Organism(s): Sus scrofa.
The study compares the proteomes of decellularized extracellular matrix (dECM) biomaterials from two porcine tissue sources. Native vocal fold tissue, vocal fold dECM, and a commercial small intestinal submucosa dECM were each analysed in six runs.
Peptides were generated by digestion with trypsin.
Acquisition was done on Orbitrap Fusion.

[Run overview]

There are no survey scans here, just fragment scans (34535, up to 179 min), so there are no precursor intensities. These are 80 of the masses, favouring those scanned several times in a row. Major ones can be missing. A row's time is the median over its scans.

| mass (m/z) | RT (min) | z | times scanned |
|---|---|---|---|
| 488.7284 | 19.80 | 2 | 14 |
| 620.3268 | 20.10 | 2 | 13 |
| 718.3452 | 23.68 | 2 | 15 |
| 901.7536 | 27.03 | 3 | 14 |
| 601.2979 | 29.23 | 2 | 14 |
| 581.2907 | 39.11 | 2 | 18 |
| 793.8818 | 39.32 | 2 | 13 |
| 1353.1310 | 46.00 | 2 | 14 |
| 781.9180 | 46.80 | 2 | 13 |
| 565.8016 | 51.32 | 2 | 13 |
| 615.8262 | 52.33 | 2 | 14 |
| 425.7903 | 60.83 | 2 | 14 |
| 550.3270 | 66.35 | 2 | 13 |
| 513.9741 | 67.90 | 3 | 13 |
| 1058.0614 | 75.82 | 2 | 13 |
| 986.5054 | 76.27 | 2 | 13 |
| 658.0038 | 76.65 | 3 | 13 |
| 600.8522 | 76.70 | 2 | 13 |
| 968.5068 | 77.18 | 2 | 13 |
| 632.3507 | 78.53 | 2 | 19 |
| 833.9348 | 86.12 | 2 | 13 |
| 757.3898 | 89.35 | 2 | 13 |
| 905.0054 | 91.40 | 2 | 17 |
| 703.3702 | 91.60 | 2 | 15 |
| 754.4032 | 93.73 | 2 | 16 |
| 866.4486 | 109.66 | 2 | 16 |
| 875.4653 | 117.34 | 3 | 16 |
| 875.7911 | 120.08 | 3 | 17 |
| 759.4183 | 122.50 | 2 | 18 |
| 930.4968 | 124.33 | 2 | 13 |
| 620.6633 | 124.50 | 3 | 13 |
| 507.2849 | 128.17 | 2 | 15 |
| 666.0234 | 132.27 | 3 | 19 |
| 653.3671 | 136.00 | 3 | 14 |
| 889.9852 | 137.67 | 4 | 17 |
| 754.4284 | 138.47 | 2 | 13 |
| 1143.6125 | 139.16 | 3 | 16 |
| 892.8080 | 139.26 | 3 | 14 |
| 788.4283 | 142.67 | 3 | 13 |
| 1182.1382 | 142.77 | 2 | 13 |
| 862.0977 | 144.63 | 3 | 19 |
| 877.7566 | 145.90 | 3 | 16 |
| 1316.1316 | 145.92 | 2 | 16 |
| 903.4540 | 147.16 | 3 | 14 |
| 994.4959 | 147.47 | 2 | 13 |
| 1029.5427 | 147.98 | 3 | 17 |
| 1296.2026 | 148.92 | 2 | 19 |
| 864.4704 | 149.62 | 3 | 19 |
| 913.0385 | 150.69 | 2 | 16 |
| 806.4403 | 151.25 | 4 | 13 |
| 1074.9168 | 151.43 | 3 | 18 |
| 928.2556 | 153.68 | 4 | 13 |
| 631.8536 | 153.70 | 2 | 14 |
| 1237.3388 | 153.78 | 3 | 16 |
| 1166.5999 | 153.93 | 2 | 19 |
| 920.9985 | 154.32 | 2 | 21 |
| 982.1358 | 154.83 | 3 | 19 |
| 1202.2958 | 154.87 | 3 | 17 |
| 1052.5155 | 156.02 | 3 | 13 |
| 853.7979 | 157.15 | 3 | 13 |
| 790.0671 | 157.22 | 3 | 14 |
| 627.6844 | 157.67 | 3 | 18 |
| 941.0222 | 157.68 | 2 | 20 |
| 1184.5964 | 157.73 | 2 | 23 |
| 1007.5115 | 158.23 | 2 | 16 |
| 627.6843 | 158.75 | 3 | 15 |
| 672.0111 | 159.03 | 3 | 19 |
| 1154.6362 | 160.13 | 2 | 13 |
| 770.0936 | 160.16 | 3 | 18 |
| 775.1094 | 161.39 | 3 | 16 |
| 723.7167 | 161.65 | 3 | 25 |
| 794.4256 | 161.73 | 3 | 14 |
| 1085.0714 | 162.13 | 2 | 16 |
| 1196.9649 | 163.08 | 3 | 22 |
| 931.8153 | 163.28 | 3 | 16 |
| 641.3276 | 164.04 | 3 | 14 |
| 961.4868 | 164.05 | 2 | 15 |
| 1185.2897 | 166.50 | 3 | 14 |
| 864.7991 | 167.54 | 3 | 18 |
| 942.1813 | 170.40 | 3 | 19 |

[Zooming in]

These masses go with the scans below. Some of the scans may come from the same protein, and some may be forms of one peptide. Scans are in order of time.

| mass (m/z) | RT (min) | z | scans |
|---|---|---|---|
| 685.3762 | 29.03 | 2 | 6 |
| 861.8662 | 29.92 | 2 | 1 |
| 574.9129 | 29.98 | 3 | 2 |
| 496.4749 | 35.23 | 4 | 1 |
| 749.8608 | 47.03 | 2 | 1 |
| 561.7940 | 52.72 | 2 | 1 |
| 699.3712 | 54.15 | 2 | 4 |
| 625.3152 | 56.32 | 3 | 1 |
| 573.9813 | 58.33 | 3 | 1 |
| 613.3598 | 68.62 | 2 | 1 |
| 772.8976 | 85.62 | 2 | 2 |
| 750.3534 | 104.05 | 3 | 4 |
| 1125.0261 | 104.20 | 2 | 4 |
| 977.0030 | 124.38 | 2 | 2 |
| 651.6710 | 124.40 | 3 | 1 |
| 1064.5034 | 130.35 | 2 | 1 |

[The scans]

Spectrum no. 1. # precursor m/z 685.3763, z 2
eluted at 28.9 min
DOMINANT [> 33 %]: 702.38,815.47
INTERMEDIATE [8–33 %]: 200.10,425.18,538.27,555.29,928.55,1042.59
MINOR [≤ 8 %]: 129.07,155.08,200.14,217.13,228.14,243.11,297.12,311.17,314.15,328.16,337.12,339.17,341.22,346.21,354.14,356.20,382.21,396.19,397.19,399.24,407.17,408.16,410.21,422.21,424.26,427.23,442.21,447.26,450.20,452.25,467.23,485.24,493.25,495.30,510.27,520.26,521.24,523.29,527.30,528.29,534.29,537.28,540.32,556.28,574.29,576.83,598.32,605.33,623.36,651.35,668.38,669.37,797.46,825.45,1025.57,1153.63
Peak identities: 702.38 y8; 815.47 y9; 1042.59 y11; 928.55 y10; 538.27 b6-NH3; 200.10 b3; 425.18 b5-NH3; 555.29 b6; 534.29 y6; 314.15 internal-AQN; 427.23 internal-AQNI; 356.20 internal-QNI; 447.26 y5; 651.35 b7-NH3; 346.21 y4; 243.11 internal-QN; 485.24 internal-PASTGA; 668.38 b7; 576.83 y12-H2O++; 442.21 b5; 328.16 b4; 605.33 y7; 527.30 a6; 200.14 y2-H2O; 228.14 internal-NI; 797.46 y9-H2O; 129.07 b2; 1153.63 y12-NH3; 341.22 internal-NII; 1025.57 y11-NH3; 537.28 b6-H2O
Interpretation: GAAQNIIPASTGAAK (99%)
From: Glyceraldehyde-3-phosphate dehydrogenase (GAPDH, P00355)

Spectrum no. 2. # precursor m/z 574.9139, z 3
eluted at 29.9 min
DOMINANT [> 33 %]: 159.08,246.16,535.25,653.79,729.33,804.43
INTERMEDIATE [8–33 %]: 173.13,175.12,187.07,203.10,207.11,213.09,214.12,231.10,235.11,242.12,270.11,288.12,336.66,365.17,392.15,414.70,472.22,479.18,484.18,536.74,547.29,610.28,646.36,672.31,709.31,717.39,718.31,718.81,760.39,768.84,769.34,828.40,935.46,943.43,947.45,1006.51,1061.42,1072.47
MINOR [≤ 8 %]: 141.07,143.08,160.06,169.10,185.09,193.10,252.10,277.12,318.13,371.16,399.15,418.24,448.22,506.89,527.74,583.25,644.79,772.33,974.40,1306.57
Peak identities: 246.16 y2; 729.33 y7; 159.08 a2; 653.79 y12++; 535.25 y5; 943.43 y9; 828.40 y8; 187.07 b2; 672.31 y6; 610.28 y11++; 1072.47 y10; 207.11 internal-SF-CO; 203.10 internal-TE-CO; 270.11 b3-H2O; 231.10 internal-TE; 536.74 y10++; 414.70 y8++; 709.31 y13-H2O++; 718.81 y13++ 13C; 769.34 y14++ 13C; 479.18 internal-SFED; 175.12 y1; 718.31 y13++; 768.84 y14++; 392.15 internal-FED; 288.12 b3; 365.17 y7++; 235.11 internal-SF; 472.22 y9++; 336.66 y6++; 213.09 internal-TE-H2O; 399.15 b4-H2O; 527.74 y10-H2O++; 448.22 y4; 644.79 y12-H2O++; 1306.57 y12; 318.13 internal-TES; 277.12 internal-FE
Interpretation: DATESFEDVGHSSDAR (99%)
From: Cytochrome b5 (A0A4X1SFP3)

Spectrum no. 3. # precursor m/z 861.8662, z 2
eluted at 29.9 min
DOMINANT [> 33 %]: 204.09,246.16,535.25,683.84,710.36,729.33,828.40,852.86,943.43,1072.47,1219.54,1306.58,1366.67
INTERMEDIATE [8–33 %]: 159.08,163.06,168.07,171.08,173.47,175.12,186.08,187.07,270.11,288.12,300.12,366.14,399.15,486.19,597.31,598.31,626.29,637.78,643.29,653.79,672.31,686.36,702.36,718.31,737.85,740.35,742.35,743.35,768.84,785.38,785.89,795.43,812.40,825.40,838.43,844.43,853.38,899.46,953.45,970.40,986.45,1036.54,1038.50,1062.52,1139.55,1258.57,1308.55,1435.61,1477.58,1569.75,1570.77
The same neutral mass as scan 2, at another charge and at about the same time. Recurring here: scan 2's y7, y8, y9, y10, y12, y12++, y13++ and y14++.
Peak identities: 729.33 y7; 246.16 y2; 1072.47 y10; 943.43 y9; 828.40 y8; 1306.58 y12; 1219.54 y11; 852.86 prec-H2O++; 535.25 y5; 768.84 y14++; 672.31 y6; 1477.58 b14; 270.11 b3-H2O; 1435.61 y13; 175.12 y1; 718.31 y13++; 653.79 y12++; 399.15 b4-H2O; 187.07 b2; 486.19 b5-H2O; 159.08 a2; 288.12 b3
Interpretation: DATESFEDVGHSSDAR (99%)
From: Cytochrome b5 (A0A4X1SFP3)

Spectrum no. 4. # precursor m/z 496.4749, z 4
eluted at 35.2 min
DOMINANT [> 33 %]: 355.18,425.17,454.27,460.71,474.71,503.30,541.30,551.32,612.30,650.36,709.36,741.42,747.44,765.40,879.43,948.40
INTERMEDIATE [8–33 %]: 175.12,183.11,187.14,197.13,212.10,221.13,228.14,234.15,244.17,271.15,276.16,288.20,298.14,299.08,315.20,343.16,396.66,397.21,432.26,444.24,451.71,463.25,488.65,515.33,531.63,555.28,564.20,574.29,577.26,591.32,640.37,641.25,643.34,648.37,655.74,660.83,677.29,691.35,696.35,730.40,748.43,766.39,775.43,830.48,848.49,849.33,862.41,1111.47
Peak identities: 709.36 y7; 355.18 y7++; 612.30 y6; 425.17 b8++; 948.40 b9; 474.71 b9++; 849.33 b8; 691.35 y7-H2O; 1111.47 b10; 555.28 y5; 234.15 y2; 677.29 b6; 299.08 b2; 564.20 b5; 396.66 b7++; 397.21 y3; 298.14 y6-NH3++; 212.10 internal-PGG
Interpretation: C[Carboxymethyl]HAGHLN[Deamidated]GVYYPGGTYSK (98%)
From: Fibrinogen gamma chain (FGG, A0A8D1JIK3)

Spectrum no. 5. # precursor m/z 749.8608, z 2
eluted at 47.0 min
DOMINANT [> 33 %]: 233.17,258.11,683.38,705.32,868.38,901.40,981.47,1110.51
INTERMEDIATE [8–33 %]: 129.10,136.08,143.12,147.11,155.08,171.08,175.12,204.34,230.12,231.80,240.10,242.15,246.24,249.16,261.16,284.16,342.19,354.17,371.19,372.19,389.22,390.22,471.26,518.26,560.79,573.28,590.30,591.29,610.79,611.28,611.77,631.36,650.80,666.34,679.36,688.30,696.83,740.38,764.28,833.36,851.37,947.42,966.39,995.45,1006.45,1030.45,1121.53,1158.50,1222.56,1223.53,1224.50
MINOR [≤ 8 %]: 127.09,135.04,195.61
Peak identities: 868.38 y7; 705.32 y6; 233.17 a2; 1110.51 b9; 981.47 y8; 590.30 y5; 518.26 b4; 389.22 b3; 371.19 internal-LQE; 851.37 y7-NH3; 129.10 y1-H2O; 136.08 imm Y; 611.28 y10-NH3++; 688.30 y6-NH3; 610.79 y10-H2O++; 261.16 b2; 372.19 b3-NH3; 147.11 y1
Interpretation: FLQEIYN[Deamidated]SNNQK (75%); or FLQEIYNSN[Deamidated]NQK (15%)
The site of the modification is ambiguous.
From: Fibrinogen gamma chain (FGG, A0A8D1JIK3)

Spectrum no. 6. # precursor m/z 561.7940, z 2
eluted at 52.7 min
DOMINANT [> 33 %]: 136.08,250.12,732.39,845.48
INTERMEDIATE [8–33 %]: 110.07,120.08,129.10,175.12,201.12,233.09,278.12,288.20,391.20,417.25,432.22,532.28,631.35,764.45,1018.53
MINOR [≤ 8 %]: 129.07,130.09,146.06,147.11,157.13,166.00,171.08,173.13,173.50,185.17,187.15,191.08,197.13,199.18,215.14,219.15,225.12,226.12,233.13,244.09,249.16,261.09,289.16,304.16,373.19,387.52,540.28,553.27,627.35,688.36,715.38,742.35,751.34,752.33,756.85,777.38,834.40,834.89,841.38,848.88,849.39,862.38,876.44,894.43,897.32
Peak identities: 732.39 y6; 845.48 y7; 250.12 a2; 136.08 imm Y; 278.12 b2; 175.12 y1; 631.35 y5; 391.20 b3; 288.20 y2; 417.25 y3; 532.28 y4; 201.12 internal-TV; 215.14 internal-IT; 173.13 internal-TV-CO; 197.13 internal-IT-H2O; 373.19 b3-H2O; 261.09 b2-NH3; 187.15 internal-IT-CO
Interpretation: NYITVDELR (99%)
From: Alpha-actinin-1 (A0A8D0Z9E8)

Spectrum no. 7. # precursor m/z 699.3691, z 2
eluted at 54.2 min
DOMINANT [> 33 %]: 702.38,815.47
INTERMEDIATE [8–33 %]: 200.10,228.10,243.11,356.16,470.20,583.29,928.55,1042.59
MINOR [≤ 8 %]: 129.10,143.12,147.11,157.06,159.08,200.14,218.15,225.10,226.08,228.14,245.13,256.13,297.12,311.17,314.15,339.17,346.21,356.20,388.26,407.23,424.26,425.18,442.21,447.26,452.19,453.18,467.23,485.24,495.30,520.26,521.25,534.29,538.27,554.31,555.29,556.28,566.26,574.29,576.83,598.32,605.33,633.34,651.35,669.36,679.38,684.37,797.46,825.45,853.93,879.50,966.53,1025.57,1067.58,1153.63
Compared with scan 1, the neutral mass is about 27.99 Da heavier. The peaks in common include that scan's y4, y5, y6, y7, y8, y9, y10 and y11. Moved by the same mass: that scan's b4 to 356.16, b5 to 470.20, b6 to 583.29.
Peak identities: 702.38 y8; 815.47 y9; 470.20 b5; 228.10 b3; 583.29 b6; 1042.59 y11; 200.10 a3; 928.55 y10; 356.16 b4; 243.11 internal-QN; 534.29 y6; 485.24 internal-PASTGA; 346.21 y4; 453.18 b5-NH3; 447.26 y5; 684.37 y8-H2O; 555.29 a6; 314.15 internal-AQN; 605.33 y7; 218.15 y2; 797.46 y9-H2O; 159.08 internal-AS; 1153.63 y12-NH3; 157.06 b2; 452.19 b5-H2O; 200.14 y2-H2O; 129.10 y1-H2O; 1025.57 y11-NH3; 566.26 b6-NH3; 356.20 internal-QNI; 147.11 y1; 442.21 a5; 576.83 y12-H2O++; 228.14 internal-NI; 256.13 internal-PAS
Interpretation: [Formyl]-GAAQNIIPASTGAAK (90%)
From: Glyceraldehyde-3-phosphate dehydrogenase (GAPDH, P00355)

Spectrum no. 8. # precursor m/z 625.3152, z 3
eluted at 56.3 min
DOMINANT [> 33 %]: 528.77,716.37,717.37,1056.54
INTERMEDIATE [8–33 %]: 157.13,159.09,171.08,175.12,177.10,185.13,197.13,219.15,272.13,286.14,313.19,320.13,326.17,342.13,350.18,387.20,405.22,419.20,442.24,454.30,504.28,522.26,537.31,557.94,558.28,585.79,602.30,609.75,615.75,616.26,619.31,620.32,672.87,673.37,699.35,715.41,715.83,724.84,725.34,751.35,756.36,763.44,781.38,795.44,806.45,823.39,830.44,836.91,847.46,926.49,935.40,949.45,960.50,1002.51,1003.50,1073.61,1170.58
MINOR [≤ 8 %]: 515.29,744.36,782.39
Peak identities: 1056.54 y9; 528.77 y9++; 157.13 a2; 387.20 y3; 619.31 prec-H2O+++; 830.44 y7; 175.12 y1; 715.83 y12-H2O++; 836.91 y14-NH3++; 715.41 y6; 725.34 y12++ 13C; 185.13 b2; 585.79 y10++; 313.19 b3; 781.38 y13++; 724.84 y12++; 1170.58 y10; 515.29 y4
Interpretation: AIQIS[Formyl]YNPEDLSKPDR (85%)
From: Fibrinogen gamma chain (FGG, A0A8D1JIK3)

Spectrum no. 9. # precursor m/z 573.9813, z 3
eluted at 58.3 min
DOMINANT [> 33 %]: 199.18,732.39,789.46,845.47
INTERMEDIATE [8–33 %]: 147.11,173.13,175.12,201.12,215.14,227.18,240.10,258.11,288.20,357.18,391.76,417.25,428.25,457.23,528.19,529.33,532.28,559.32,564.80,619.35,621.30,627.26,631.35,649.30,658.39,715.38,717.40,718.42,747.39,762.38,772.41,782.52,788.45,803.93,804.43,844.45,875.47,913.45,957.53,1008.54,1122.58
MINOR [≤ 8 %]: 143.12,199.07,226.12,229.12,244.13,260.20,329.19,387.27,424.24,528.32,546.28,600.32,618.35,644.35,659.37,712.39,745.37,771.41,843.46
Compared with scan 6, the neutral mass is about 597.35 Da heavier. The peaks in common include that scan's y1, y2, y3, y4, y5, y6 and y7. Moved by the same mass: that scan's b2 to 875.47 (b8 here).
Peak identities: 732.39 y6; 199.18 a2; 845.47 y7; 457.23 internal-VDEL; 875.47 b8; 1122.58 y9; 631.35 y5; 747.39 y13++; 532.28 y4; 288.20 y2; 1008.54 y8; 227.18 b2; 175.12 y1; 417.25 y3; 804.43 y14++ 13C; 357.18 internal-LAGD; 201.12 internal-TV; 215.14 internal-IT; 803.93 y14++; 173.13 internal-TV-CO; 244.13 internal-DK
Interpretation: ILAGDKNYITVDELR (99%)
From: Alpha-actinin-1 (A0A8D0Z9E8)

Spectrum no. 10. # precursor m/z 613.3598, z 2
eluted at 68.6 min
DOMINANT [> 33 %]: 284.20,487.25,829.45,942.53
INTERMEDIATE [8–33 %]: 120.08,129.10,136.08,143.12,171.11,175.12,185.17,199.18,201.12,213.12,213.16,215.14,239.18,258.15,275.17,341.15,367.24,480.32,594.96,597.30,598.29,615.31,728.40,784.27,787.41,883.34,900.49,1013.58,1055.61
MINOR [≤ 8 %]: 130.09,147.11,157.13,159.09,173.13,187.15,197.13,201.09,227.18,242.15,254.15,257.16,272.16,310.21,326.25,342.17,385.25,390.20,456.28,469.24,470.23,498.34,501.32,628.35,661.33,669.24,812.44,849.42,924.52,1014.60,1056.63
Peak identities: 487.25 y4; 829.45 y7; 284.20 b3; 942.53 y8; 143.12 a2; 598.29 y5-NH3; 728.40 y6; 171.11 b2; 275.17 y2; 199.18 internal-LL-CO; 129.10 y1-H2O; 258.15 y2-NH3; 341.15 internal-QPD; 215.14 internal-LT; 597.30 y5-H2O; 480.32 b5-H2O; 615.31 y5; 1055.61 y9; 147.11 y1; 257.16 y2-H2O; 470.23 y4-NH3; 187.15 internal-LT-CO; 242.15 internal-LQ; 130.09 y1-NH3; 227.18 internal-LL; 498.34 b5; 390.20 y3; 197.13 internal-LT-H2O; 469.24 y4-H2O; 924.52 y8-H2O; 456.28 internal-LTLQ
Interpretation: GLLLTLQPDQK (99%)
From: Lysosomal acid glucosylceramidase (GBA1, Q70KH2)

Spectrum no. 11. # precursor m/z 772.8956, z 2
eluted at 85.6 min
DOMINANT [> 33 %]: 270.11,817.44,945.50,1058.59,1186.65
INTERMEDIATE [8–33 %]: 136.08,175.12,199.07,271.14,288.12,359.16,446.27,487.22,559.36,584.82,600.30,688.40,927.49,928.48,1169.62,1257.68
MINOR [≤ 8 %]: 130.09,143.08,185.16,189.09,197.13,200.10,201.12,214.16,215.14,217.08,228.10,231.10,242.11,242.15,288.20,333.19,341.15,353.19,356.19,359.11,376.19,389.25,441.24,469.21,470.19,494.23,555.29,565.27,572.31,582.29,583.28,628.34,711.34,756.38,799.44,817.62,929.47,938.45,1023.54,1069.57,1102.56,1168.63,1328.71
Peak identities: 945.50 y8; 1058.59 y9; 270.11 b3-H2O; 817.44 y7; 1186.65 y10; 446.27 y4; 359.16 b4; 199.07 b2-H2O; 688.40 y6; 928.48 y8-NH3; 1257.68 y11; 288.12 b3; 559.36 y5; 487.22 b5; 1169.62 y10-NH3; 927.49 y8-H2O; 584.82 y10-H2O++; 175.12 y1; 271.14 internal-AAQ; 600.30 b6; 200.10 internal-AQ; 217.08 b2; 288.20 y2; 189.09 a2; 389.25 y3; 799.44 y7-H2O; 582.29 b6-H2O; 1168.63 y10-H2O; 469.21 b5-H2O; 242.15 internal-QI; 341.15 b4-H2O; 470.19 b5-NH3; 143.08 internal-AA; 572.31 a6; 197.13 internal-TL-H2O; 215.14 internal-TL; 711.34 b7-NH3; 583.28 b6-NH3; 214.16 internal-QI-CO
Interpretation: DTAAQIQEELGTLR (99%)
From: Sad1 and UNC84 domain containing 2 (SUN2, A0A8W4FNM2)

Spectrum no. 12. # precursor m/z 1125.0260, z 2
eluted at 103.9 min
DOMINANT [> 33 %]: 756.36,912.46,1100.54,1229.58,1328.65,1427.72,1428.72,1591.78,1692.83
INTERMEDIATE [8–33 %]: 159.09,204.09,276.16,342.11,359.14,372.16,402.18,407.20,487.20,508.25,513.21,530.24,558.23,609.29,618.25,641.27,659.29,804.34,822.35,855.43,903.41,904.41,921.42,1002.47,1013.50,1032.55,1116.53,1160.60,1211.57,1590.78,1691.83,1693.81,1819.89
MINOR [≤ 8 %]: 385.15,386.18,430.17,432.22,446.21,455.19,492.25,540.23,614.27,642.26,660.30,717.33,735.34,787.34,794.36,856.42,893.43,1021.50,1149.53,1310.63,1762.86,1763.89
Peak identities: 1328.65 y12; 1229.58 y11; 1427.72 y13; 1428.72 y13 13C; 1100.54 y10; 756.36 y6; 1591.78 y14 13C; 1692.83 y15 13C; 912.46 y8; 1590.78 y14; 1691.83 y15; 1013.50 y9; 609.29 y5; 359.14 b3; 641.27 b7-H2O; 558.23 b6; 508.25 y4; 804.34 b8-H2O; 159.09 imm W; 921.42 b9; 822.35 b8; 1819.89 y17; 659.29 b7; 1002.47 b10-H2O; 407.20 y3; 903.41 b9-H2O; 1211.57 y11-H2O; 487.20 b5; 855.43 y7; 530.24 a6; 276.16 y2; 402.18 a4; 430.17 b4; 1762.86 y16; 1310.63 y12-H2O; 1149.53 b11; 540.23 b6-H2O
Interpretation: WGDAGATYVVESTGVFTTMEK (98%)
From: Glyceraldehyde-3-phosphate dehydrogenase (GAPDH, P00355)

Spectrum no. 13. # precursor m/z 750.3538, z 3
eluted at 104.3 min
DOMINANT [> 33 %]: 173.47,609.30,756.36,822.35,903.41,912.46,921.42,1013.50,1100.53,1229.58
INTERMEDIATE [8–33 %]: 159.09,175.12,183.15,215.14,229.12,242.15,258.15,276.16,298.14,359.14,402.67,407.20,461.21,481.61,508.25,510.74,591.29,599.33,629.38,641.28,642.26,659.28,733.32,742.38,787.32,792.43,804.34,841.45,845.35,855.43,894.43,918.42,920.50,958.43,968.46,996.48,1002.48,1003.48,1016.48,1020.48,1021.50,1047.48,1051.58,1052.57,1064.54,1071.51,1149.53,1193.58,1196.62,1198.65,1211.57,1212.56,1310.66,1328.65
The same neutral mass as scan 12, at another charge and at about the same time. Shared peaks include that scan's y5, y6, y7, y8, y9, y10, y11 and y12.
Peak identities: 912.46 y8; 756.36 y6; 1100.53 y10; 921.42 b9; 822.35 b8; 609.30 y5; 1229.58 y11; 1013.50 y9; 903.41 b9-H2O; 159.09 imm W; 855.43 y7; 804.34 b8-H2O; 508.25 y4; 1328.65 y12; 659.28 b7; 1020.48 b10; 229.12 internal-VE; 641.28 b7-H2O; 1212.56 y11-NH3; 407.20 y3; 359.14 b3; 996.48 y9-NH3; 258.15 y2-H2O; 1003.48 y19++; 1211.57 y11-H2O; 1002.48 b10-H2O; 1149.53 b11; 276.16 y2
Interpretation: WGDAGATYVVESTGVFTTMEK (98%)
From: Glyceraldehyde-3-phosphate dehydrogenase (GAPDH, P00355)

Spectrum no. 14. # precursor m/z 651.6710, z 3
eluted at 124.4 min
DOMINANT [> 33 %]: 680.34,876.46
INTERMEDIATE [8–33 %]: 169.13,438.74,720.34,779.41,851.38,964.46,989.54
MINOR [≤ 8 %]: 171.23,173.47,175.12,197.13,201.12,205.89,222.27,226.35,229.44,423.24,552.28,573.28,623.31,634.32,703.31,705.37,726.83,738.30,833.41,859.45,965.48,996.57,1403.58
Peak identities: 876.46 y8; 680.34 y6; 779.41 y7; 438.74 y8++; 851.38 b7; 169.13 internal-PV-CO; 720.34 b6; 964.46 b8; 989.54 y9; 197.13 internal-PV; 175.12 y1; 623.31 y5; 573.28 b5; 423.24 y3; 552.28 y4; 703.31 b6-NH3
Interpretation: LAMQEFMILPVGAETFR (99%)
From: phosphopyruvate hydratase (A0A4X1W2Q8)

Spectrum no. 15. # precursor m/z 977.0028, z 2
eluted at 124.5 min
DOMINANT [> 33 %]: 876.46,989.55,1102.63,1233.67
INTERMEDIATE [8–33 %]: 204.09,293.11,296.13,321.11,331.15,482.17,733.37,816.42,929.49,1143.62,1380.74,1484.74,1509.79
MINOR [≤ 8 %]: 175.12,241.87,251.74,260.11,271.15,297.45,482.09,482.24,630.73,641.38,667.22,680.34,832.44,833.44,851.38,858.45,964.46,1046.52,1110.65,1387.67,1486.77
Same neutral mass as scan 14, at another charge and at about the same time. Shared peaks include that scan's b7, b8, y1, y6, y8 and y9.
Peak identities: 876.46 y8; 989.55 y9; 1233.67 y11; 1102.63 y10; 1380.74 y12; 1509.79 y13; 851.38 b7; 858.45 y8-H2O; 964.46 b8; 680.34 y6; 260.11 internal-MQ; 175.12 y1
Interpretation: LAMQEFMILPVGAETFR (99%)
From: phosphopyruvate hydratase (A0A4X1W2Q8)

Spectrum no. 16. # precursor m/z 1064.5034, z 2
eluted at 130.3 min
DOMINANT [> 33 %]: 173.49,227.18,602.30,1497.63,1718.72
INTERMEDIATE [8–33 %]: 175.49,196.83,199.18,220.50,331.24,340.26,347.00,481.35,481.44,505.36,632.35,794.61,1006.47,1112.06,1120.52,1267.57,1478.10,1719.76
Peak identities: 227.18 b2; 1497.63 y12; 632.35 y5; 199.18 a2; 1120.52 y9; 1267.57 y10; 340.26 b3; 1006.47 y8; 331.24 y3
Interpretation: LLLAGYDDFNC[Carboxymethyl]NVWDALK (90%)
From: G protein subunit beta 1 (GNB1, A0A8D0HZ76)

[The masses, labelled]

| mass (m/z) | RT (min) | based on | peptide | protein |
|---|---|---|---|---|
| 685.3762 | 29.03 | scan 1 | GAAQNIIPASTGAAK | GAPDH |
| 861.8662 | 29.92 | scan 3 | DATESFEDVGHSSDAR | Cytochrome b5 (A0A4X1SFP3) |
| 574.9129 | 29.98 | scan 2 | DATESFEDVGHSSDAR | Cytochrome b5 (A0A4X1SFP3) |
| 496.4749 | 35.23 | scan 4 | C[Carboxymethyl]HAGHLN[Deamidated]GVYYPGGTYSK | FGG |
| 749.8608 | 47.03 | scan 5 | FLQEIYN[Deamidated]SNNQK (site uncertain) | FGG |
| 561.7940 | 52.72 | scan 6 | NYITVDELR | Alpha-actinin-1 (A0A8D0Z9E8) |
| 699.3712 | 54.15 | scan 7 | [Formyl]-GAAQNIIPASTGAAK | GAPDH |
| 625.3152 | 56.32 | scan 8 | AIQIS[Formyl]YNPEDLSKPDR | FGG |
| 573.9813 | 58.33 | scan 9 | ILAGDKNYITVDELR | Alpha-actinin-1 (A0A8D0Z9E8) |
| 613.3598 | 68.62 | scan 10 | GLLLTLQPDQK | GBA1 |
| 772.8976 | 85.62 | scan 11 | DTAAQIQEELGTLR | SUN2 |
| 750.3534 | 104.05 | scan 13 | WGDAGATYVVESTGVFTTMEK | GAPDH |
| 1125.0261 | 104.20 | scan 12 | WGDAGATYVVESTGVFTTMEK | GAPDH |
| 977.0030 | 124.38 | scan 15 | LAMQEFMILPVGAETFR | phosphopyruvate hydratase (A0A4X1W2Q8) |
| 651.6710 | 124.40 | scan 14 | LAMQEFMILPVGAETFR | phosphopyruvate hydratase (A0A4X1W2Q8) |
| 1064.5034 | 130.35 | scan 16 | LLLAGYDDFNC[Carboxymethyl]NVWDALK | GNB1 |

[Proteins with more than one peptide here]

- Scans 1, 7, 12 and 13: 2 peptides of Glyceraldehyde-3-phosphate dehydrogenase (GAPDH, P00355). These scans cover residues 85-105 and 199-213 of its 333 residues.
- Scans 4, 5 and 8: 3 peptides of Fibrinogen gamma chain (FGG, A0A8D1JIK3). These scans cover residues 90-105, 136-147 and 366-383 of its 454 residues.
- Scans 6 and 9: 2 peptides of Alpha-actinin-1 (A0A8D0Z9E8). These scans cover residues 887-901 of its 944 residues.